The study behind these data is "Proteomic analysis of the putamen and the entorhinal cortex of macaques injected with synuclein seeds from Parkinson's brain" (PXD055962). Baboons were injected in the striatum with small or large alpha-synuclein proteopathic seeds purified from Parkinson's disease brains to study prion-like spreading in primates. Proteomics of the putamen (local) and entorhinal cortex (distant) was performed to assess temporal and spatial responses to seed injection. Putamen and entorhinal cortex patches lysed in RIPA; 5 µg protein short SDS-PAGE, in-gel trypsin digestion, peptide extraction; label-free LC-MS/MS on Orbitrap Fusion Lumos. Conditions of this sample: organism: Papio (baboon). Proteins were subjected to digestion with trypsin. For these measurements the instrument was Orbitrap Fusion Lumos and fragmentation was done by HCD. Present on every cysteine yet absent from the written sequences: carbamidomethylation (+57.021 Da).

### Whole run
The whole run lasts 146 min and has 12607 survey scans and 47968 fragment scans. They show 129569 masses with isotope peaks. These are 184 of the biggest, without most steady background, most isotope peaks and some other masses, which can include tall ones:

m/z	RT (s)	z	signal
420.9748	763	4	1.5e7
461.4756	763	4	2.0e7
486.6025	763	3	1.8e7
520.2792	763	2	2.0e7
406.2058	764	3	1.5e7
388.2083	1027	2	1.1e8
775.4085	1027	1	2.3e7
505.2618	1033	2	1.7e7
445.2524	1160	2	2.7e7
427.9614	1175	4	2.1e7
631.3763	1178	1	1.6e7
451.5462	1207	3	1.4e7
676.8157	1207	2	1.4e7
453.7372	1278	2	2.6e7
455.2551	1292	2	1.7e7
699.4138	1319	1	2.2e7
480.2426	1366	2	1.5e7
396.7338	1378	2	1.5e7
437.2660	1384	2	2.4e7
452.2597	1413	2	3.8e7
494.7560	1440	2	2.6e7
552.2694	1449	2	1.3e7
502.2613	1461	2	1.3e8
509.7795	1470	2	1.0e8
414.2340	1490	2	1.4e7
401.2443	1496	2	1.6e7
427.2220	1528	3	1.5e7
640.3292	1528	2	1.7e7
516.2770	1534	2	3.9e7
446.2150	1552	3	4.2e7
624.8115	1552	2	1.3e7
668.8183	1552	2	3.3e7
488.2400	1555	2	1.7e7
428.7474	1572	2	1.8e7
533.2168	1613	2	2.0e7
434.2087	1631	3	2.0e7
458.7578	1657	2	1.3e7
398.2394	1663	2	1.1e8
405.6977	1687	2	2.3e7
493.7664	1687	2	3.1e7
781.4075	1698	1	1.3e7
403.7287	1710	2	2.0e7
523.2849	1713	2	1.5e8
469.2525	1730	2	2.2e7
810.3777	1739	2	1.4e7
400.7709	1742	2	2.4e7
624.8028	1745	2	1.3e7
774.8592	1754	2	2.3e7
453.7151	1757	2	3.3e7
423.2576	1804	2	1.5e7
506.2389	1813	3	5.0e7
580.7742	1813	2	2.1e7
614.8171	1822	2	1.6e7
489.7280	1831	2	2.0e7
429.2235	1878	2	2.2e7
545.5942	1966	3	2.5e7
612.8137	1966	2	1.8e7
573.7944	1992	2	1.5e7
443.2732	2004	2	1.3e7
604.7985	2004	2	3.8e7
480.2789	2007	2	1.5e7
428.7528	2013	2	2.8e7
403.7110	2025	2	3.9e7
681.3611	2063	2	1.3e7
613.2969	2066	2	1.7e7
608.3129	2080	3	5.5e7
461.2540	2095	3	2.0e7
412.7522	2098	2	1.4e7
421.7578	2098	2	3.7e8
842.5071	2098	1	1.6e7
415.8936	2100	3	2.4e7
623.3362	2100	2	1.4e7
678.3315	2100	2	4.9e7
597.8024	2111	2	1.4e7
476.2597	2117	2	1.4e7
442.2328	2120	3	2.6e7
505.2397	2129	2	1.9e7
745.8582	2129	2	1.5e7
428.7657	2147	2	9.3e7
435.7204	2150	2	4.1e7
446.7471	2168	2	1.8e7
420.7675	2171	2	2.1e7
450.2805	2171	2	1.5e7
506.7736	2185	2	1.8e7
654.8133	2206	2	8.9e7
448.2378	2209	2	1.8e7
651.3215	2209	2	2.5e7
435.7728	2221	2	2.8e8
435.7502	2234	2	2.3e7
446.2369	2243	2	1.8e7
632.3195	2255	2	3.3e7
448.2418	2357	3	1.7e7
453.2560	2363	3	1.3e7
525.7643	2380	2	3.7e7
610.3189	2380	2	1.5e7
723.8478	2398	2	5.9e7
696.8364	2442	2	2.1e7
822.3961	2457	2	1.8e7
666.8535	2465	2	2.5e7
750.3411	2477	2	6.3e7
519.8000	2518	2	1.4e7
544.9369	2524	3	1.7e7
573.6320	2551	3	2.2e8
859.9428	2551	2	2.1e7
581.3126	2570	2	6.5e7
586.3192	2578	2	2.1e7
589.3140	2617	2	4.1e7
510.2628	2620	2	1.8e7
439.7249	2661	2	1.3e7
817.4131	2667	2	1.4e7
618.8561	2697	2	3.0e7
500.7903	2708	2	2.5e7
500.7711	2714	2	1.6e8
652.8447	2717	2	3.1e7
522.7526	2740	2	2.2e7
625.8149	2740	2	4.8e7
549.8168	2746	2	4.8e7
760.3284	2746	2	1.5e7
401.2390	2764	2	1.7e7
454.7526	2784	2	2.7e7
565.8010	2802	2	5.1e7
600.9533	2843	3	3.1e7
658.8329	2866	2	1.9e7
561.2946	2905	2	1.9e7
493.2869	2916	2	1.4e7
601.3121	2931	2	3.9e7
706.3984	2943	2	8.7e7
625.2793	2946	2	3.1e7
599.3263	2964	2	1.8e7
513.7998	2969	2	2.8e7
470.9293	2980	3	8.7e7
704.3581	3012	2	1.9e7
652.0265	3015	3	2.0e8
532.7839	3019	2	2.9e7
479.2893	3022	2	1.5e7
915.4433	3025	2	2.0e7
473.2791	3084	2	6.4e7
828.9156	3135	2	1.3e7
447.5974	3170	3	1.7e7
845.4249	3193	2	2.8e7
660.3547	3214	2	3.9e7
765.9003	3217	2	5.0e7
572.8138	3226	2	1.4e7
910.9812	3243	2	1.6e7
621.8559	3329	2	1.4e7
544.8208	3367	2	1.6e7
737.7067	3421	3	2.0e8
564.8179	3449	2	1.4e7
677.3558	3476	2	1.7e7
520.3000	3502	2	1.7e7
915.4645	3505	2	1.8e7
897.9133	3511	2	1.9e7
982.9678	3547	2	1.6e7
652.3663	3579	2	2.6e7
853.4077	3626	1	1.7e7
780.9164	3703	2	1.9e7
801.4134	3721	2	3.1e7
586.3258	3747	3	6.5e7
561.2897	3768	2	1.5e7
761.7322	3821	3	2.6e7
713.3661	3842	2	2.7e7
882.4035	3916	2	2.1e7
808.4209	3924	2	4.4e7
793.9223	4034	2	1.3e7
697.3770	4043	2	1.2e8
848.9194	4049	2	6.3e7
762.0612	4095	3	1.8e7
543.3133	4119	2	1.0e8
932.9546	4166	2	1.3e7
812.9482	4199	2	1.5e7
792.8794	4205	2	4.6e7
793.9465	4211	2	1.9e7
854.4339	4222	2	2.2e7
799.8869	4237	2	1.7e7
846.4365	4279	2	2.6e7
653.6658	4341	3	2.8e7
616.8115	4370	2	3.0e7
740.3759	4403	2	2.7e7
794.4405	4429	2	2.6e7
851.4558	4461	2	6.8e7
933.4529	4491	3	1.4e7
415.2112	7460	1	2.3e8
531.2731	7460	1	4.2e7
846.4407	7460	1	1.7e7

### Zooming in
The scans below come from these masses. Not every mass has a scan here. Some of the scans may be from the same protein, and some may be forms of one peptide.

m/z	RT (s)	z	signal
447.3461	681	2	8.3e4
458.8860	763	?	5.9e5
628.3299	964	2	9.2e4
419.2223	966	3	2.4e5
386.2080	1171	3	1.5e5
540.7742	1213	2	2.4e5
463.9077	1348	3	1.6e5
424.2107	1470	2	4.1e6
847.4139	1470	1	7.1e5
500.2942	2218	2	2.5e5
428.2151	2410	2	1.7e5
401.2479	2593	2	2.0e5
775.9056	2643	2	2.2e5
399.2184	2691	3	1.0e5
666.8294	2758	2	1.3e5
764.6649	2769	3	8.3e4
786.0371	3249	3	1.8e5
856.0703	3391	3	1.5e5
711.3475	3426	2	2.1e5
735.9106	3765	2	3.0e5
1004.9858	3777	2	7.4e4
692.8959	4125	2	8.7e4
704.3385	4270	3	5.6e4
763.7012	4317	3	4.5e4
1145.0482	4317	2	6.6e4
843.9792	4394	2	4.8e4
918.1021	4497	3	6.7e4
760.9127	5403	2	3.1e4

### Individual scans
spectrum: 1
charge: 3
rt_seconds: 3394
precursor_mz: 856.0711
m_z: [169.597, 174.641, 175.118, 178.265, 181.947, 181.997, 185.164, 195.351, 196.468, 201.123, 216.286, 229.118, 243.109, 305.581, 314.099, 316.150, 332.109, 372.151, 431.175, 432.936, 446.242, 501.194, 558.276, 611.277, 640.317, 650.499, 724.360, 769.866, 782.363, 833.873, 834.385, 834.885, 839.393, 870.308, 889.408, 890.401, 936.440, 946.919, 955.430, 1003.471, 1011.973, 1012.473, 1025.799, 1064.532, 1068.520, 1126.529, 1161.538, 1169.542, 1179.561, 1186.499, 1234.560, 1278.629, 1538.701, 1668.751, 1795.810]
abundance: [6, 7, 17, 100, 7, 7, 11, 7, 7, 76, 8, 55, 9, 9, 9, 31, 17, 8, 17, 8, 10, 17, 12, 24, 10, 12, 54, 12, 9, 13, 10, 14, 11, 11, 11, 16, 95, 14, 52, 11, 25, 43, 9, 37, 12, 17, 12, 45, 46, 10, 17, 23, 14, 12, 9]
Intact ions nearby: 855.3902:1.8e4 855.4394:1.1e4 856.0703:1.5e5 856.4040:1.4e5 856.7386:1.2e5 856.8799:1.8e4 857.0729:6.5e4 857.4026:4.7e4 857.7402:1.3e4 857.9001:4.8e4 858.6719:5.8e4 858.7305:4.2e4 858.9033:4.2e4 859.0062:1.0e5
Fragment ions:
175.118: y1+
611.277: y5+
724.360: y6+
839.393: y7+
936.440: y8+
1064.532: y9+
1179.561: y10+
1278.629: y11+
1538.701: y13+
769.866: y13++
834.385: y14++
1795.810: y15+
955.430: y16++
1011.973: y17++
1068.520: y18++
1169.542: y20++
229.118: b2+
316.150: b3+
431.175: b4+
889.408: y15-H2O++
946.919: y16-NH3++
201.123: a2+
243.109: NQ internal
314.099: ESD-H2O internal
332.109: ESD internal
372.151: NQE internal
501.194: NQEE internal
834.885: y14++ M+1
1012.473: y17++ M+1
Candidate: VESDLLNQEEMVDKPDIGSYER [confident, 99%]
Protein: RAVE complex protein Rav1 C-terminal domain-containing protein (A0A096NM36, Papio anubis)

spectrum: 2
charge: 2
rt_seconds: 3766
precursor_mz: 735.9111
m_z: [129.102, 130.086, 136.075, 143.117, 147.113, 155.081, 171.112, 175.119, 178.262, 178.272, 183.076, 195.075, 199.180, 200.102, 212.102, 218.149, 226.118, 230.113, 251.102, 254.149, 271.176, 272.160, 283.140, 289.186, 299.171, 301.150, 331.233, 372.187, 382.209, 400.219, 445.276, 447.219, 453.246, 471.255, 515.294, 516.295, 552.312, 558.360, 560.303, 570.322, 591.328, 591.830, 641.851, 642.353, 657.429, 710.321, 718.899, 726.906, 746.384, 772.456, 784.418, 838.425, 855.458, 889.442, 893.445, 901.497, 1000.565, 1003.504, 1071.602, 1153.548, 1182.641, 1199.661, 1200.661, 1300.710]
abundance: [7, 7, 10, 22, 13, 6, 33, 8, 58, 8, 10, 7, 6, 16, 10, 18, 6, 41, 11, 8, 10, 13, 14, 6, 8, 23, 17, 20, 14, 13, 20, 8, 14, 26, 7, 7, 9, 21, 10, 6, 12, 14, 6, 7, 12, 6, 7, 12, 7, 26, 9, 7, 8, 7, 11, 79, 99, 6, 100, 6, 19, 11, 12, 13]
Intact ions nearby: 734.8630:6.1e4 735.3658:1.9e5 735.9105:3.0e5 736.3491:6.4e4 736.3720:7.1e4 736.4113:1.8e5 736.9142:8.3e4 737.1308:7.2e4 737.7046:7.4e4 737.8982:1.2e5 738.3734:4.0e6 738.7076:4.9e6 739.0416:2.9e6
Fragment ions:
147.113: y1+
218.149: y2+
331.233: y3+
445.276: y4+
558.360: y5+
657.429: y6+
772.456: y7+
901.497: y8+
1000.565: y9+
1071.602: y10+
1199.661: y11+
1300.710: y12+
171.112: b2+
272.160: b3+
400.219: b4+
471.255: b5+
570.322: b6+
129.102: y1-H2O+
130.086: y1-NH3+
1182.641: y11-NH3+
591.328: y11-H2O++
641.851: y12-H2O++
254.149: b3-H2O+
382.209: b4-H2O+
453.246: b5-H2O+
552.312: b6-H2O+
143.117: a2+
726.906: prec-H2O++
200.102: QA internal
212.102: TQ-H2O internal
230.113: TQ internal
283.140: ATQ-H2O internal
299.171: QAV internal
301.150: ATQ internal
372.187: ATQA internal
591.830: y11-H2O++ M+1
642.353: y12-H2O++ M+1
1200.661: y11+ M+1
Candidate: VATQAVEDVLNIAK [confident, 99%]
Protein: NAD kinase 2, mitochondrial (NADK2, A0A2I3MX30, Papio anubis)

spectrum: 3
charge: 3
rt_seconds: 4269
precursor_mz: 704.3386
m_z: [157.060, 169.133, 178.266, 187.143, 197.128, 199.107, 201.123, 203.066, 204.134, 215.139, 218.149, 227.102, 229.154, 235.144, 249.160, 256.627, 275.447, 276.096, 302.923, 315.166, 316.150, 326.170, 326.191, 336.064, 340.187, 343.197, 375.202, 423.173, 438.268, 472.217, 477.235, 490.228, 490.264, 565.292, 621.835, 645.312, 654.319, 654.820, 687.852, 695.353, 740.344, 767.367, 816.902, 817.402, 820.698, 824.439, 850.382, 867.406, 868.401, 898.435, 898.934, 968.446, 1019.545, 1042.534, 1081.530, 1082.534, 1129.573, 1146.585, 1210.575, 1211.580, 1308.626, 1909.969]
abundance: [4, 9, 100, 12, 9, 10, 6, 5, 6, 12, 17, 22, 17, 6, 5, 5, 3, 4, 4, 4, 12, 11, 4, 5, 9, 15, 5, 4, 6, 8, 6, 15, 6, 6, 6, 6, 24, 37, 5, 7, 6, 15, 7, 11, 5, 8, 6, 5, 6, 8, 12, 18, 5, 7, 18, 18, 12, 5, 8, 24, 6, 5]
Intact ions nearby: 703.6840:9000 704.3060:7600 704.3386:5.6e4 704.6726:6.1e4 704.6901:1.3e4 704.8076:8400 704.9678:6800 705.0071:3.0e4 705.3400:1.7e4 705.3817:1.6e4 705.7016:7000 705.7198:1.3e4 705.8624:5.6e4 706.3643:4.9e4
Fragment ions:
204.134: y2+
824.439: y8+
1042.534: y10+
1129.573: y11+
565.292: y11++
621.835: y12++
767.367: y14++
816.902: y15++
898.435: y16++
203.066: b2+
316.150: b3+
315.166: y3-NH3+
817.402: y15++ M+1
898.934: y16++ M+1
Candidate: SDIYVCMISFAHNVAAQGK [probable, 90%]
Protein: Rab GDP dissociation inhibitor (GDI2, A0A2I3MLM6, Papio anubis)

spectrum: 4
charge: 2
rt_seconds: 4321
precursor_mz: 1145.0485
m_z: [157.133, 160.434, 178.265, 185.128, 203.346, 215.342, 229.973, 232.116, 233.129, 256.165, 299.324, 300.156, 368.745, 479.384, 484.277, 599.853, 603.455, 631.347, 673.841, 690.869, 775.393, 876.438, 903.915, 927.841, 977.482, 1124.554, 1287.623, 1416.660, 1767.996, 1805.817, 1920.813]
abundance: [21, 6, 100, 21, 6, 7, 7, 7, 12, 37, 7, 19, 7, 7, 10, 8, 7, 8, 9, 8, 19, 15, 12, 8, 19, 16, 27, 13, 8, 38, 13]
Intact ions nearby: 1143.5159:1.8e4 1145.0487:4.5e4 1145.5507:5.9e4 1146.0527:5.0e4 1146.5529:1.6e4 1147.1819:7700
Fragment ions:
631.347: y6+
775.393: y8+
876.438: y9+
977.482: y10+
1124.554: y11+
1287.623: y12+
1416.660: y13+
1805.817: y16+
185.128: b2+
256.165: b3+
484.277: b5+
157.133: a2+
300.156: ALD internal
Candidate: ALALDPYEEYFTTGSAEGNIK [confident, 99%]
Protein: RAVE complex protein Rav1 C-terminal domain-containing protein (A0A096NM36, Papio anubis)

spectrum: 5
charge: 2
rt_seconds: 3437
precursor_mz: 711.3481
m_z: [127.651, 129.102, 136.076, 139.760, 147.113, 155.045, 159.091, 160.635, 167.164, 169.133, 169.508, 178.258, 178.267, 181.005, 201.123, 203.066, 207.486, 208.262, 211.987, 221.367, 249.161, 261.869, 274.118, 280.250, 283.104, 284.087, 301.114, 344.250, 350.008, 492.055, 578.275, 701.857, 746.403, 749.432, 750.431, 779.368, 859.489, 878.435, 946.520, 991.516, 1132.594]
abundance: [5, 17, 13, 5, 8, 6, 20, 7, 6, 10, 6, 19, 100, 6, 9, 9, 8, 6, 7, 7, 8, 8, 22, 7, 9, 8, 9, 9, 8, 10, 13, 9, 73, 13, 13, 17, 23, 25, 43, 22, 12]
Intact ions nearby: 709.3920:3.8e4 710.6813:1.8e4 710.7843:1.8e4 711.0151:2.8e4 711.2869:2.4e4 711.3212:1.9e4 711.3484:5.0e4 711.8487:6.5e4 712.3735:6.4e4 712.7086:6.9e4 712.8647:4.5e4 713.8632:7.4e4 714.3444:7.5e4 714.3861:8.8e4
Fragment ions:
147.113: y1+
746.403: y7+
859.489: y8+
946.520: y9+
1132.594: y10+
203.066: b2+
129.102: y1-H2O+
159.091: W immonium
Candidate: SDSWSLPNLSSTK [confident, 99%]
Protein: Rabankyrin-5 (ANKFY1, A0A2I3NE33, Papio anubis)

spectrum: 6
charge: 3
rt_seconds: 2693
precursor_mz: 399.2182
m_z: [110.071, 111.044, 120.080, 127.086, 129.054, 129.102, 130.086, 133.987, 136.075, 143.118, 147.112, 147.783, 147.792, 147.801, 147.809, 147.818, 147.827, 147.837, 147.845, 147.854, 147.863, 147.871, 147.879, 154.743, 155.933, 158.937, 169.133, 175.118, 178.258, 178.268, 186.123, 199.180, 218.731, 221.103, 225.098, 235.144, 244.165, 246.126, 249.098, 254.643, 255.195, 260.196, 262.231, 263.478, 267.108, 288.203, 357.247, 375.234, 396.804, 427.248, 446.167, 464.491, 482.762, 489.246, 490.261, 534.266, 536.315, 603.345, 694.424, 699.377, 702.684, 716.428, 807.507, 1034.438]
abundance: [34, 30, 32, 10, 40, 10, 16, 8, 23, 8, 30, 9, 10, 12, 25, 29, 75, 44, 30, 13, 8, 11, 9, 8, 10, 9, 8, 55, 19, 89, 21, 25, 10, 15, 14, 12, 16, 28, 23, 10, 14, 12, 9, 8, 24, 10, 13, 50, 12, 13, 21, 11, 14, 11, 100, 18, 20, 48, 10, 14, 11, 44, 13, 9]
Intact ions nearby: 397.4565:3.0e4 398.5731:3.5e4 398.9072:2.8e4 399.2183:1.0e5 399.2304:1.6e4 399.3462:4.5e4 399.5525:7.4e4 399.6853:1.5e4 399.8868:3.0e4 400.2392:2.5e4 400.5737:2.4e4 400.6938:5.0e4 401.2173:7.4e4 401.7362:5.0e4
Fragment ions:
175.118: y1+
288.203: y2+
375.234: y3+
490.261: y4+
603.345: y5+
716.428: y6+
427.248: y7++
482.762: y8-H2O++
186.123: a2+
110.071: H immonium
Candidate: NVEHIIDSLR [confident, 99%]
Protein: NAD kinase 2, mitochondrial (NADK2, A0A2I3MX30, Papio anubis)

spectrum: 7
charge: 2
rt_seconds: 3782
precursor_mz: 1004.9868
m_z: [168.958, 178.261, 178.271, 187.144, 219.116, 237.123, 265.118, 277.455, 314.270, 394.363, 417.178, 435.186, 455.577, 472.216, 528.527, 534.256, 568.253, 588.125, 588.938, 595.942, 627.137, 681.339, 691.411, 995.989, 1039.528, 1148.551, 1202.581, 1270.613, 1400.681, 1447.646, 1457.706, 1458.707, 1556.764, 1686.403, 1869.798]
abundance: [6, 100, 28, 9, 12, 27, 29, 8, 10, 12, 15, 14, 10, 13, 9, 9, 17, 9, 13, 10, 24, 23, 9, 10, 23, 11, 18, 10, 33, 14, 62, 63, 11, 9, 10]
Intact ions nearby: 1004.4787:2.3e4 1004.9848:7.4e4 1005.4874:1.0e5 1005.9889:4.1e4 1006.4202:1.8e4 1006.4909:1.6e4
Fragment ions:
568.253: y4+
681.339: y5+
1039.528: y9+
1202.581: y10+
1400.681: y12+
1457.706: y13+
1556.764: y14+
265.118: b2+
435.186: b4-H2O+
534.256: b5-H2O+
237.123: a2+
995.989: prec-H2O++
1458.707: y13+ M+1
Candidate: TYTSVGPTYSTAVLNCFK [probable, 90%]
Protein: Phosphodiesterase (PDE1B, A0A096NAN6, Papio anubis)

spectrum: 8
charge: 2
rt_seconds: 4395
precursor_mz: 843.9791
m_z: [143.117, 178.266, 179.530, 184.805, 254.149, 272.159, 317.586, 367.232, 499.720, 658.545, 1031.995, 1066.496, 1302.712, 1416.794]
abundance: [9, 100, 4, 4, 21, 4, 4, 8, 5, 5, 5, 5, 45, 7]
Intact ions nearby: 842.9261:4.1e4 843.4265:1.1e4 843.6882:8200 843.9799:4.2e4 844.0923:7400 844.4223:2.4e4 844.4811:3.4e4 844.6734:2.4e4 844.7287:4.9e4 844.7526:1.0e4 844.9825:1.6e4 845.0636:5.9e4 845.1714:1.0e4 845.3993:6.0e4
Fragment ions:
1302.712: y12+
272.159: b3+
254.149: b3-H2O+
367.232: b4-H2O+
Candidate: ALSLLLHAADISHPTK [possible, 60%] / another sequence or form [possible, 40%]
Protein: Phosphodiesterase (PDE1B, A0A096NAN6, Papio anubis), if the peptide is right

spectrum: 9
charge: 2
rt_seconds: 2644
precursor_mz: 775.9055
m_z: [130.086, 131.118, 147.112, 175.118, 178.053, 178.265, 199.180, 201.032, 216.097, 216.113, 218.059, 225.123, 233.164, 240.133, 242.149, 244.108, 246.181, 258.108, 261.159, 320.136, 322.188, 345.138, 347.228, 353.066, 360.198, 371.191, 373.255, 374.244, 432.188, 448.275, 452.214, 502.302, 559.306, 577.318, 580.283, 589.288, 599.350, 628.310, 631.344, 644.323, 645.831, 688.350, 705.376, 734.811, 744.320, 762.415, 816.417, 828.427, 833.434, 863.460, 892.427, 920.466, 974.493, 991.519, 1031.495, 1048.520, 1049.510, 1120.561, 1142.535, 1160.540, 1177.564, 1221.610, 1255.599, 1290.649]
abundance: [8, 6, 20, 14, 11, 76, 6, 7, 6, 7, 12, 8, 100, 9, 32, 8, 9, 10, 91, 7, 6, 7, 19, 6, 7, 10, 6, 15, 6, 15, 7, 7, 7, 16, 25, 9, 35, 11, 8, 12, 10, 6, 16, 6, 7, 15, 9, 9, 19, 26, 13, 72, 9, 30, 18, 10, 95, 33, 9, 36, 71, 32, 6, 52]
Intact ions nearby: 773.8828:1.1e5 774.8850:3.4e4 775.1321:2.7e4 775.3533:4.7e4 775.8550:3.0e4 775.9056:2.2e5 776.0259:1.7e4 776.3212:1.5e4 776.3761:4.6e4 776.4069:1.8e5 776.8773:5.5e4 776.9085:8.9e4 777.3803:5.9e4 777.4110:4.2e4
Fragment ions:
147.112: y1+
246.181: y2+
347.228: y3+
448.275: y4+
577.318: y5+
705.376: y6+
833.434: y7+
920.466: y8+
1049.510: y9+
1177.564: y10+
589.288: y10++
1290.649: y11+
645.831: y11++
261.159: b2+
374.244: b3+
502.302: b4+
631.344: b5+
974.493: b8+
130.086: y1-NH3+
559.306: y5-H2O+
688.350: y6-NH3+
1031.495: y9-H2O+
1160.540: y10-NH3+
580.283: y10-H2O++
828.427: b7-H2O+
233.164: a2+
216.097: SQ internal
242.149: LQ internal
258.108: QE internal
345.138: QES internal
371.191: LQE internal
Candidate: FLLQESQQETTVK [confident, 99%]
Protein: RAVE complex protein Rav1 C-terminal domain-containing protein (A0A096NM36, Papio anubis)
Likely also present: GCLTEQTYPEVVR/2 at m/z 776.38, with y1+ 175.118, b2+ 218.059, y3+ 373.255, b4+ 432.188, y5+ 599.350, y6+ 762.415, y7+ 863.460, y8+ 991.519, y9+ 1120.561, y10+ 1221.610

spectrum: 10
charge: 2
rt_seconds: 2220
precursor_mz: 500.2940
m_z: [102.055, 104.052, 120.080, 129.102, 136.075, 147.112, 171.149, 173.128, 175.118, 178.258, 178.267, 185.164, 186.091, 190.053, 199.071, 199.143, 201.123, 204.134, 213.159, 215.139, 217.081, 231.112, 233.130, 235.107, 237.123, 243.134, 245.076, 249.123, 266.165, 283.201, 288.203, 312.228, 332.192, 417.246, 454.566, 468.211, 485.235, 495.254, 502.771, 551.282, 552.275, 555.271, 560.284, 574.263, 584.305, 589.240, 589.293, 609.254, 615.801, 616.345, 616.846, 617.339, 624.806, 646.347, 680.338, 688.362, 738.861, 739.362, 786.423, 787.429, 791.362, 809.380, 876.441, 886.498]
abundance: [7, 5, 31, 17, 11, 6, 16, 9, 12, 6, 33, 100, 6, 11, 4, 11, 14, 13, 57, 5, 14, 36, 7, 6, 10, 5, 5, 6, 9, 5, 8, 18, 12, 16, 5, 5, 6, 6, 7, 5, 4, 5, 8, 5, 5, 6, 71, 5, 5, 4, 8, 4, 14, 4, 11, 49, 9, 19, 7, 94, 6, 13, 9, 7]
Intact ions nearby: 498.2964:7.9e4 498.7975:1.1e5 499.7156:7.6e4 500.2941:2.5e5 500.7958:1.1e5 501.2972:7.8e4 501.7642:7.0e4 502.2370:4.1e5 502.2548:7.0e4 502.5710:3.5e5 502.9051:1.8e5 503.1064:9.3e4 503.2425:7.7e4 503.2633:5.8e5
Fragment ions:
147.112: y1+
204.134: y2+
417.246: y5+
589.293: y7+
688.362: y8+
787.429: y9+
886.498: y10+
213.159: b2+
312.228: b3+
129.102: y1-H2O+
185.164: a2+
171.149: VV-CO internal
199.143: VV internal
Candidate: LVVVGDGGVGK [confident, 99%]
Protein: Muscle RAS oncogene homolog (MRAS, A0A096N315, Papio anubis)

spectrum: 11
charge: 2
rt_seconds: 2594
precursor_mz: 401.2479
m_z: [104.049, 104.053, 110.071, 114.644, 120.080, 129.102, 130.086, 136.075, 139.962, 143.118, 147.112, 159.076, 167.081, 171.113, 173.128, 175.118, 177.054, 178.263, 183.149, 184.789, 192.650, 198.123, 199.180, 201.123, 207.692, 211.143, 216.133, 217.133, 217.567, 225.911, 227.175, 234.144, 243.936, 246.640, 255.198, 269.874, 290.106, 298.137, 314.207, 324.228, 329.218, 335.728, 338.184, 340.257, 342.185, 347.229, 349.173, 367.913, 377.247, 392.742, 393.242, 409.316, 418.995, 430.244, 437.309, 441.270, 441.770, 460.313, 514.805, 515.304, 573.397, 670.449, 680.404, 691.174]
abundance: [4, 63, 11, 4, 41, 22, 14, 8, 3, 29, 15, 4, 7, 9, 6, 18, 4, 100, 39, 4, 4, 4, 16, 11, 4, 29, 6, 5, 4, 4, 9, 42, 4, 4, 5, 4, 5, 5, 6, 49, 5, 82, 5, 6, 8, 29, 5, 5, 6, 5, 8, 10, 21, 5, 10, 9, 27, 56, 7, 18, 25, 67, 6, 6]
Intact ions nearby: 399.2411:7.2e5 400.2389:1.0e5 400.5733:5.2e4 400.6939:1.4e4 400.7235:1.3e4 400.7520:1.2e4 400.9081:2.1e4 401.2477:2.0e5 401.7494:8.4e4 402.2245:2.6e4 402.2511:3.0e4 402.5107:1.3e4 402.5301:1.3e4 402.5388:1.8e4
Fragment ions:
147.112: y1+
234.144: y2+
347.229: y3+
460.313: y4+
573.397: y5+
670.449: y6+
335.728: y6++
342.185: b3+
129.102: y1-H2O+
130.086: y1-NH3+
216.133: y2-H2O+
329.218: y3-H2O+
314.207: LIS internal
324.228: PIL internal
340.257: ILI internal
437.309: PILI internal
104.053: M immonium
Candidate: MPILISK [confident, 99%]
Protein: Alpha-1-syntrophin (CDK5RAP1, A0A8I5N6C2, Papio anubis)

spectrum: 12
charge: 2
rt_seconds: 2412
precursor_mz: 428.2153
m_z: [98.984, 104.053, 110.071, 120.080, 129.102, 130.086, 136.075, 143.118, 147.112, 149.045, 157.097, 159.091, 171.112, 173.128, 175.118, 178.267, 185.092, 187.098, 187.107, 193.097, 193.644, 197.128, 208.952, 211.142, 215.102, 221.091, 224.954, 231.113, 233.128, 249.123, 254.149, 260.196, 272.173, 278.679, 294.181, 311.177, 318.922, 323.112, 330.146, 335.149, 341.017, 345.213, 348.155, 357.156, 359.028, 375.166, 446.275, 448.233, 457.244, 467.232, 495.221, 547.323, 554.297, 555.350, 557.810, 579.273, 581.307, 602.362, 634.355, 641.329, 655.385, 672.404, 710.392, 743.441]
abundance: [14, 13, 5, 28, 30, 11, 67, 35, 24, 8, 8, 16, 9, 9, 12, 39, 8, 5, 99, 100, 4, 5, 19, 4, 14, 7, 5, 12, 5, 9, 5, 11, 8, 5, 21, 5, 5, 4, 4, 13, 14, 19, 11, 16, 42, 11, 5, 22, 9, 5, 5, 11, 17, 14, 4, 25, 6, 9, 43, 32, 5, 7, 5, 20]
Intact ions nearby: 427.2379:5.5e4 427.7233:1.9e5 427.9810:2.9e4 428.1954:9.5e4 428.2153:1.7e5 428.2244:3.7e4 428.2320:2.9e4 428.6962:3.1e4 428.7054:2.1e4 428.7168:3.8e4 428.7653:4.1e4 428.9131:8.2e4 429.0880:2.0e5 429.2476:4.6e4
Fragment ions:
147.112: y1+
294.181: y2+
457.244: y3+
554.297: y4+
641.329: y5+
215.102: b2+
129.102: y1-H2O+
130.086: y1-NH3+
187.107: a2+
330.146: SPY-H2O internal
348.155: SPY internal
495.221: SPYF internal
120.080: F immonium
136.075: Y immonium
Candidate: DVSPYFK [confident, 99%]
Protein: Alpha-1-syntrophin (CDK5RAP1, A0A8I5N6C2, Papio anubis)

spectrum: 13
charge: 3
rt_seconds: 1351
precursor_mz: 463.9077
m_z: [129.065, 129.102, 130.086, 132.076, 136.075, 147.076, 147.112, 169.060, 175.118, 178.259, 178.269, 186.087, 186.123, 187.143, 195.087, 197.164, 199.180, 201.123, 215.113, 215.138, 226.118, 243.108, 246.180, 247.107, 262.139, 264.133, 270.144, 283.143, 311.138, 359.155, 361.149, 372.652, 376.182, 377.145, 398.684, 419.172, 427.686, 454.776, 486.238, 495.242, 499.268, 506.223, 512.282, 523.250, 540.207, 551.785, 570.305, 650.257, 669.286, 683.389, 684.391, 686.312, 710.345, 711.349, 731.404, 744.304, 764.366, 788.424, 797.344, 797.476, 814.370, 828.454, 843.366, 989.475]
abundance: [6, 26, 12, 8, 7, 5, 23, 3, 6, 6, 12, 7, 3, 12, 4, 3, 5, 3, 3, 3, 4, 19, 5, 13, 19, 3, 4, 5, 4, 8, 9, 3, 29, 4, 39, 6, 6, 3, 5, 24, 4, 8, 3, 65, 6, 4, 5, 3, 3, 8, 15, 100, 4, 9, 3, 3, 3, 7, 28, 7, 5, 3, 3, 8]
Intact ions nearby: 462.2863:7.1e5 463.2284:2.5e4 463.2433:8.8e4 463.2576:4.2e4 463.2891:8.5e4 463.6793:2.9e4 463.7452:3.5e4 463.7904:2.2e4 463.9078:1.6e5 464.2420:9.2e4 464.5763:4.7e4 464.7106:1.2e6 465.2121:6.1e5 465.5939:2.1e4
Fragment ions:
147.112: y1+
246.180: y2+
512.282: y4+
764.366: y6+
989.475: y8+
495.242: y8++
551.785: y9++
129.102: y1-H2O+
130.086: y1-NH3+
486.238: y8-H2O++
270.144: b3-H2O+
147.076: a2+
Candidate: SSIIPQDHHEVK [probable, 90%]
Protein: RAVE complex protein Rav1 C-terminal domain-containing protein (A0A096NM36, Papio anubis)
Likely also present: GGQYFNDK/2 at m/z 464.71, with b3+ 243.108, y2+ 262.139, y3+ 376.182, y4+ 523.250, y5+ 686.312, y6+ 814.370

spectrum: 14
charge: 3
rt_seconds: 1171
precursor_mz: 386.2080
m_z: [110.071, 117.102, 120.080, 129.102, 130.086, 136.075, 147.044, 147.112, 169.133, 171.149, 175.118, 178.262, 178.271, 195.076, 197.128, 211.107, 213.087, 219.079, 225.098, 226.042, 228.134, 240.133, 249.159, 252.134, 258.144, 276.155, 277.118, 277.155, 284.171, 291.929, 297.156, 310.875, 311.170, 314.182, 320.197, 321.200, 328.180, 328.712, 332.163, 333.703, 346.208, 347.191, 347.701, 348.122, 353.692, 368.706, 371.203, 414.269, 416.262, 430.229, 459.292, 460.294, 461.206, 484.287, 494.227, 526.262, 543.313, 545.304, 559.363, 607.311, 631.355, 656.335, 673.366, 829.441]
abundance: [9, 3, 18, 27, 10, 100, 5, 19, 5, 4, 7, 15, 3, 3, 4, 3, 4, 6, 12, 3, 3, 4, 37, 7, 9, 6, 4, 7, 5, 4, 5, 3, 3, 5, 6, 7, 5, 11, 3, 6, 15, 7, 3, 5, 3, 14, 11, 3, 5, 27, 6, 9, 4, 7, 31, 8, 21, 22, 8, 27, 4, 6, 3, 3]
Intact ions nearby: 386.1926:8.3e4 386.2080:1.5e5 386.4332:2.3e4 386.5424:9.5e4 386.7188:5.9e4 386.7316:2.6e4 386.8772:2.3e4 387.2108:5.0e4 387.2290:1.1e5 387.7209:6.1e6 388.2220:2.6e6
Fragment ions:
147.112: y1+
284.171: y2+
371.203: y3+
484.287: y4+
631.355: y5+
314.182: b3+
526.262: b5+
129.102: y1-H2O+
130.086: y1-NH3+
297.156: b3-NH3+
110.071: H immonium
120.080: F immonium
Candidate: KGQPDFISHK [confident, 99%]
Protein: RAVE complex protein Rav1 C-terminal domain-containing protein (A0A096NM36, Papio anubis)

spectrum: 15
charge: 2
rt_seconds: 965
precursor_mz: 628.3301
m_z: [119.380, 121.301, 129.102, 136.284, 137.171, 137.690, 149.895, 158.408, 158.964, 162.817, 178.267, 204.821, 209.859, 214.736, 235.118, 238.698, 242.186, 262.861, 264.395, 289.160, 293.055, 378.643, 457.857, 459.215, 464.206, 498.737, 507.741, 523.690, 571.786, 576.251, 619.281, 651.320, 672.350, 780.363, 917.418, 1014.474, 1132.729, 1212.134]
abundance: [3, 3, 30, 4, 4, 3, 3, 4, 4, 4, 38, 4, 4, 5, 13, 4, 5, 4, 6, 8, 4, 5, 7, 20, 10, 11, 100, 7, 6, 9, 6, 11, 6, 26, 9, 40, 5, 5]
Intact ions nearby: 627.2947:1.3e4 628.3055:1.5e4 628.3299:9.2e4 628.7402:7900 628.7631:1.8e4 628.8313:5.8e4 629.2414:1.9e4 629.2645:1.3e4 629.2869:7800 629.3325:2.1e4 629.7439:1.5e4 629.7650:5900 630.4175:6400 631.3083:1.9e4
Fragment ions:
651.320: y5+
780.363: y6+
917.418: y7+
459.215: y7++
1014.474: y8+
507.741: y8++
571.786: y9++
242.186: b2+
498.737: y8-H2O++
235.118: PH internal
Candidate: LKPHEAQNYR [confident, 99%]
Protein: Transmembrane protein 163 (TMEM163, A0A096NDI7, Papio anubis)

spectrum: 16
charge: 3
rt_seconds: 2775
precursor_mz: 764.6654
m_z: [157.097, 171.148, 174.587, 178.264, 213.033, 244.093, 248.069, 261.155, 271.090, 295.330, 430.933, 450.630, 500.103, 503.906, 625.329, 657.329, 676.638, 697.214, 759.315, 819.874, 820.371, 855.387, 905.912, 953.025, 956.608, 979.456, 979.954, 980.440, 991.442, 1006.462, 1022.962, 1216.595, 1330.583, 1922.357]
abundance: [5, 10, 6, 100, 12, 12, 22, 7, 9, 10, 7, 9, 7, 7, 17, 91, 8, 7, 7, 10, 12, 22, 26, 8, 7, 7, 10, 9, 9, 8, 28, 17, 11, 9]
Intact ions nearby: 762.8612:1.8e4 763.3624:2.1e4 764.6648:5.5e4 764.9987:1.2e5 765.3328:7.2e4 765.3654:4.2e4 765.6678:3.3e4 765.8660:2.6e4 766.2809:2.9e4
Fragment ions:
261.155: y2+
819.874: y14++
855.387: y15++
905.912: y16++
1022.962: y18++
248.069: b2+
820.371: y14++ M+1
Candidate: SCSFTAACCSHFSSVLTQNK [probable, 90%]
Protein: Ribonuclease inhibitor (RNH1, A0A096N7M0, Papio anubis)

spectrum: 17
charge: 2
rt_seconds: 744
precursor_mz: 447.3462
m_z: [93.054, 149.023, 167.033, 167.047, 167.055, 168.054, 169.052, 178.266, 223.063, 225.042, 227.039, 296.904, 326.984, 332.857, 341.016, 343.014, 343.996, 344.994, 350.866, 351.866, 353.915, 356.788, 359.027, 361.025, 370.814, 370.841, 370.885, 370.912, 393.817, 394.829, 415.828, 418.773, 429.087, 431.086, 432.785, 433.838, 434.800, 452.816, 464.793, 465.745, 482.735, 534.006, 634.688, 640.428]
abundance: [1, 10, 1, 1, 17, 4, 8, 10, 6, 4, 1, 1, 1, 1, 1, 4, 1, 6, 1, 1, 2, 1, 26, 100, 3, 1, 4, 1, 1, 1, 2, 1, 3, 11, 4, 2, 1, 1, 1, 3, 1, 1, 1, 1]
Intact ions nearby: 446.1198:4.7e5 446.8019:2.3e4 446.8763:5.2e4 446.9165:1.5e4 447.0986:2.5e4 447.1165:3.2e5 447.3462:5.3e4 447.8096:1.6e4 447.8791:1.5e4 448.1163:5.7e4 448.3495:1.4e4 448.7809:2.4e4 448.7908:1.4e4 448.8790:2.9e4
Fragment ions: nothing assigned
Candidate: unidentified

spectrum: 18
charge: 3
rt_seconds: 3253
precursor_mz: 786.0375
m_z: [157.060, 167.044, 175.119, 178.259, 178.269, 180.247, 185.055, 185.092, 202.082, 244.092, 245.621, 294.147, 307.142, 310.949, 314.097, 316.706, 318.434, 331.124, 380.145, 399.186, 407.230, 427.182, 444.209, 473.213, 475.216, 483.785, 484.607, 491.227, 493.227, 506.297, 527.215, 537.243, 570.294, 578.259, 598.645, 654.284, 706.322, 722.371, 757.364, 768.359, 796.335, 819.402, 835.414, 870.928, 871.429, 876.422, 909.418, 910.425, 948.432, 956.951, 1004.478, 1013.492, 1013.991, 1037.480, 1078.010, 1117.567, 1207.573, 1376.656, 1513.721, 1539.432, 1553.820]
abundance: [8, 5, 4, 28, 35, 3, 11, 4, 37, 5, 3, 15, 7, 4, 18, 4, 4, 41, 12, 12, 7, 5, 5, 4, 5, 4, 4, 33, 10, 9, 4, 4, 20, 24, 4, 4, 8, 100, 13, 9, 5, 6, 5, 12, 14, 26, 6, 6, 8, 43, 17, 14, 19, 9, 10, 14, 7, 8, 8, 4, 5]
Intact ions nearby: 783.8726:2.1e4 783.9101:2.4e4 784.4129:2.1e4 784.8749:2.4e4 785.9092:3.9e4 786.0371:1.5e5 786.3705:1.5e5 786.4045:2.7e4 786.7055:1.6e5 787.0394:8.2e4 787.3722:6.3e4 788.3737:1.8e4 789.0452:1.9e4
Fragment ions:
307.142: y2+
491.227: y4+
578.259: y5+
706.322: y6+
819.402: y7+
876.422: y8+
1004.478: y9+
1117.567: y10+
1376.656: y12+
1513.721: y13+
757.364: y13++
835.414: y15++
870.928: y16++
956.951: y18++
1013.492: y19++
1078.010: y20++
202.082: b2+
331.124: b3+
444.209: b4+
473.213: y4-H2O+
948.432: y18-NH3++
185.055: b2-NH3+
314.097: b3-NH3+
427.182: b4-NH3+
185.092: SP internal
244.092: NE internal
871.429: y16++ M+1
1013.991: y19++ M+1
Candidate: SNELGDAGVHCVLQGLQSPSCK [confident, 99%]
Protein: Ribonuclease inhibitor (RNH1, A0A096N7M0, Papio anubis)

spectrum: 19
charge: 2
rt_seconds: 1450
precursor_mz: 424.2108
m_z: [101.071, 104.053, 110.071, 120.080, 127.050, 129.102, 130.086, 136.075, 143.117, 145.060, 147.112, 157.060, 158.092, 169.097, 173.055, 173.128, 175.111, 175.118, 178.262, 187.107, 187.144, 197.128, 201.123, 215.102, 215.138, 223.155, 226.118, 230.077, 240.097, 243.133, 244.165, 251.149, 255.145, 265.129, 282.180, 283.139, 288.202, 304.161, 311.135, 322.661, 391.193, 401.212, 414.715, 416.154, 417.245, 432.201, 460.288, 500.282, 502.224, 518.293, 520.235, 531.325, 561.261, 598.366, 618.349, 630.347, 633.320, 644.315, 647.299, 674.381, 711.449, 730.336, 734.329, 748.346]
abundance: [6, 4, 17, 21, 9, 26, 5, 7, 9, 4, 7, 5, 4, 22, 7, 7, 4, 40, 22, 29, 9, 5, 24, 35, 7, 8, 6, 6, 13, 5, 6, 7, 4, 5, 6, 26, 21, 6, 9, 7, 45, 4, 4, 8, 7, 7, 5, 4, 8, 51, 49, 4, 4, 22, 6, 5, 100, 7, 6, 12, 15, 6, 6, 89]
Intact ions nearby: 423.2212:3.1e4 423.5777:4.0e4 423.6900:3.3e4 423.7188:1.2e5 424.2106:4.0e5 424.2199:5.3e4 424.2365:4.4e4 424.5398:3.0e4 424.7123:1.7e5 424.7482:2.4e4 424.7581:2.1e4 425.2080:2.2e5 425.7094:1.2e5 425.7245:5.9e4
Fragment ions:
175.118: y1+
304.161: y2+
391.193: y3+
520.235: y4+
633.320: y5+
748.346: y6+
215.102: b2+
158.092: y1-NH3+
502.224: y4-H2O+
730.336: y6-H2O+
187.107: a2+
215.138: LE-CO internal
243.133: LE internal
Candidate: VDLESER [confident, 99%]
Protein: a variant or close relative of Ras-related protein Rap-2 (RAP2B, A0A096N9G0, Papio anubis)

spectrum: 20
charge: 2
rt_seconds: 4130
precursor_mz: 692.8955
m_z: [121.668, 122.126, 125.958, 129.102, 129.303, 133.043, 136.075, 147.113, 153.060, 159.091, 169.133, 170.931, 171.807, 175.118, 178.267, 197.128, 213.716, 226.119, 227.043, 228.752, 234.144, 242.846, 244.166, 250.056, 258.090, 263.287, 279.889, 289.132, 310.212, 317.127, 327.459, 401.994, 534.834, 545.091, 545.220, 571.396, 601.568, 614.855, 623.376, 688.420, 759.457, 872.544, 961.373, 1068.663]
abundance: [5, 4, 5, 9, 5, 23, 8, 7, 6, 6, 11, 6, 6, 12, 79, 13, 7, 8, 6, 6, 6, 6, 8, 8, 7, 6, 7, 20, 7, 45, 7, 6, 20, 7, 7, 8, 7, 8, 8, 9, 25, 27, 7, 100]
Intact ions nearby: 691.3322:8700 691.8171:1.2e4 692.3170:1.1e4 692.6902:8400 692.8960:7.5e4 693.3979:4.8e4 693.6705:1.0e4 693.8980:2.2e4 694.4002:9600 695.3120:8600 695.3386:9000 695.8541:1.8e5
Fragment ions:
147.113: y1+
234.144: y2+
688.420: y6+
759.457: y7+
872.544: y8+
1068.663: y10+
534.834: y10++
614.855: y11++
317.127: b3+
129.102: a2+
289.132: a3+
169.133: PV-CO internal
197.128: PV internal
258.090: CP internal
310.212: PVL internal
623.376: PVLALE internal
133.043: C(cam) immonium
Candidate: VGCPVLALEVLSK [confident, 99%]
Protein: RAVE complex protein Rav1 C-terminal domain-containing protein (A0A096NM36, Papio anubis)

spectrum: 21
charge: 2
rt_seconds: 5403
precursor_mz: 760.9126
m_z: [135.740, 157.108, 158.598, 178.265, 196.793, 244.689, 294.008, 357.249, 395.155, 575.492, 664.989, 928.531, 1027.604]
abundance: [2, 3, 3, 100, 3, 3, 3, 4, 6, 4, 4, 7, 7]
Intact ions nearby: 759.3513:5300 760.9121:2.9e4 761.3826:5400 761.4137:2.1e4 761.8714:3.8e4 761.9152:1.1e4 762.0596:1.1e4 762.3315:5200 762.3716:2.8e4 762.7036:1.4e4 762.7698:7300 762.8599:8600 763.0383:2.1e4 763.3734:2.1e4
Fragment ions:
357.249: y3+
928.531: y8+
1027.604: y9+
395.155: b4+
Candidate: [Gln->pyro-Glu]-QAPDVVLDTLEPLK [probable, 90%]
Protein: SLIT-ROBO Rho GTPase activating protein 3 (SRGAP3, A0A2I3MR79, Papio anubis)

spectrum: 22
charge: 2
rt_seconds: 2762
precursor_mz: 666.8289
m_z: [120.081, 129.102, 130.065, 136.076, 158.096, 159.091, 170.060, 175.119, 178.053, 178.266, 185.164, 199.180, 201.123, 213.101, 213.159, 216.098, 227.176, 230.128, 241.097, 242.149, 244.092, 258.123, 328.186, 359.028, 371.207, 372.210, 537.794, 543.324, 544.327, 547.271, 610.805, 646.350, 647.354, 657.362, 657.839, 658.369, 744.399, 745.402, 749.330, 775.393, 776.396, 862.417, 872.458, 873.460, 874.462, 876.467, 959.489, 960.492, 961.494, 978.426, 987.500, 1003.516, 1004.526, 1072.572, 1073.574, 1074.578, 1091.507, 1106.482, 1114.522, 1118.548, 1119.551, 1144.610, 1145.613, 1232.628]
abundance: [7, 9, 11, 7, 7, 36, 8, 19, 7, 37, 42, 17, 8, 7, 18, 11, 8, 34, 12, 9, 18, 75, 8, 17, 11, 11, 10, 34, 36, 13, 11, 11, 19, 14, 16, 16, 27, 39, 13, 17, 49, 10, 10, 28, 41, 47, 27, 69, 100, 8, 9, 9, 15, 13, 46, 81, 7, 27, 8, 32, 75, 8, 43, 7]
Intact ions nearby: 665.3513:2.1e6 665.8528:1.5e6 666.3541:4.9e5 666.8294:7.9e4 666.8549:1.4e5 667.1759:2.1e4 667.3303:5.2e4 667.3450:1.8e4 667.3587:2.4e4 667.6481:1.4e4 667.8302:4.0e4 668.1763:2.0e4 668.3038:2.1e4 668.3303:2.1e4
Fragment ions:
547.271: y5+
749.330: y7+
862.417: y8+
1106.482: y10+
227.176: b2+
129.102: y1-H2O+
199.180: a2+
Candidate: LLDELSDPESSK [probable, 90%]
Protein: RAVE complex protein Rav1 C-terminal domain-containing protein (A0A096NM36, Papio anubis)

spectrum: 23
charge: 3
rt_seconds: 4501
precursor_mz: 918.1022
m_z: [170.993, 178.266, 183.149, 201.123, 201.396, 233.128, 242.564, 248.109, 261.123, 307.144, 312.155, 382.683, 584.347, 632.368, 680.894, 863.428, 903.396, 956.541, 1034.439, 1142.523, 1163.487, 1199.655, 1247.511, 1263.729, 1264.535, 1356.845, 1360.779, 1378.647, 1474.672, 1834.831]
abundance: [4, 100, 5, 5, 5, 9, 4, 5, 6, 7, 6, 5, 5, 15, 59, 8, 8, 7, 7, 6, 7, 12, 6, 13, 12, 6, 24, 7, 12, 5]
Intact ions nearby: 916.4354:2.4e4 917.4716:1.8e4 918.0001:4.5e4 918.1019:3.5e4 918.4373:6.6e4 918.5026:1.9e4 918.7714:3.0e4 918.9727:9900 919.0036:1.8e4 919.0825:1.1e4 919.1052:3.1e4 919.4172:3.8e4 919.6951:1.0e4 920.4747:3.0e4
Fragment ions:
307.144: y2+
903.396: y7+
1034.439: y8+
1163.487: y9+
1264.535: y10+
1474.672: y12+
201.123: b2+
1247.511: y10-NH3+
Candidate: ISPEDTHLAVSQPLTEMFTNSFCK [probable, 90%]
Protein: Small glutamine-rich tetratricopeptide repeat-containing protein beta (SGTB, A0A096MW67, Papio anubis)

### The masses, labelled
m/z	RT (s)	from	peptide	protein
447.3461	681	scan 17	unknown	-
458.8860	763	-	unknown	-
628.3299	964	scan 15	LKPHEAQNYR	TMEM163
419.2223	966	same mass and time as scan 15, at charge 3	LKPHEAQNYR	TMEM163
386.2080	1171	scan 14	KGQPDFISHK	RAVE complex protein Rav1 C-terminal domain-containing protein (A0A096NM36)
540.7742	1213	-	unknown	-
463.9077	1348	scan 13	SSIIPQDHHEVK	RAVE complex protein Rav1 C-terminal domain-containing protein (A0A096NM36)
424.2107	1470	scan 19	VDLESER	a variant or close relative of RAP2B
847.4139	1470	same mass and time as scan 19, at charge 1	VDLESER	a variant or close relative of RAP2B
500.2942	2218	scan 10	LVVVGDGGVGK	MRAS
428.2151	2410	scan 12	DVSPYFK	CDK5RAP1
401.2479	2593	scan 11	MPILISK	CDK5RAP1
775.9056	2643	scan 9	FLLQESQQETTVK	RAVE complex protein Rav1 C-terminal domain-containing protein (A0A096NM36)
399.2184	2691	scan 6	NVEHIIDSLR	NADK2
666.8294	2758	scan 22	LLDELSDPESSK	RAVE complex protein Rav1 C-terminal domain-containing protein (A0A096NM36)
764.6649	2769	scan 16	SCSFTAACCSHFSSVLTQNK	RNH1
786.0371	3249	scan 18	SNELGDAGVHCVLQGLQSPSCK	RNH1
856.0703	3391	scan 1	VESDLLNQEEMVDKPDIGSYER	RAVE complex protein Rav1 C-terminal domain-containing protein (A0A096NM36)
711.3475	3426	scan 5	SDSWSLPNLSSTK	ANKFY1
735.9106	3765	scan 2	VATQAVEDVLNIAK	NADK2
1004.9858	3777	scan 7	TYTSVGPTYSTAVLNCFK	PDE1B
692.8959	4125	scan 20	VGCPVLALEVLSK	RAVE complex protein Rav1 C-terminal domain-containing protein (A0A096NM36)
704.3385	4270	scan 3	SDIYVCMISFAHNVAAQGK	GDI2
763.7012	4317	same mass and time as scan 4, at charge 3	ALALDPYEEYFTTGSAEGNIK	RAVE complex protein Rav1 C-terminal domain-containing protein (A0A096NM36)
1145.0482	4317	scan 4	ALALDPYEEYFTTGSAEGNIK	RAVE complex protein Rav1 C-terminal domain-containing protein (A0A096NM36)
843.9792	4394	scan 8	ALSLLLHAADISHPTK (uncertain)	PDE1B, if the peptide is right
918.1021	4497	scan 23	ISPEDTHLAVSQPLTEMFTNSFCK	SGTB
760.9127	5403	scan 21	[Gln->pyro-Glu]-QAPDVVLDTLEPLK	SRGAP3

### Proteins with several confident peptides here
- Scans 1, 4, 9, 13, 14, 20 and 22: 7 peptides of RAVE complex protein Rav1 C-terminal domain-containing protein (A0A096NM36, Papio anubis). These scans cover residues 205-216, 802-813, 1895-1907, 1921-1930, 2105-2126, 2181-2193 and 2948-2968 of its 3037 residues.
- Scans 2 and 6: 2 peptides of NAD kinase 2, mitochondrial (NADK2, A0A2I3MX30, Papio anubis). These scans cover residues 121-130 and 348-361 of its 464 residues.
- Scans 11 and 12: 2 peptides of Alpha-1-syntrophin (CDK5RAP1, A0A8I5N6C2, Papio anubis). These scans cover residues 110-116 and 171-177 of its 508 residues.
- Scans 16 and 18: 2 peptides of Ribonuclease inhibitor (RNH1, A0A096N7M0, Papio anubis). These scans cover residues 60-81 and 317-336 of its 579 residues.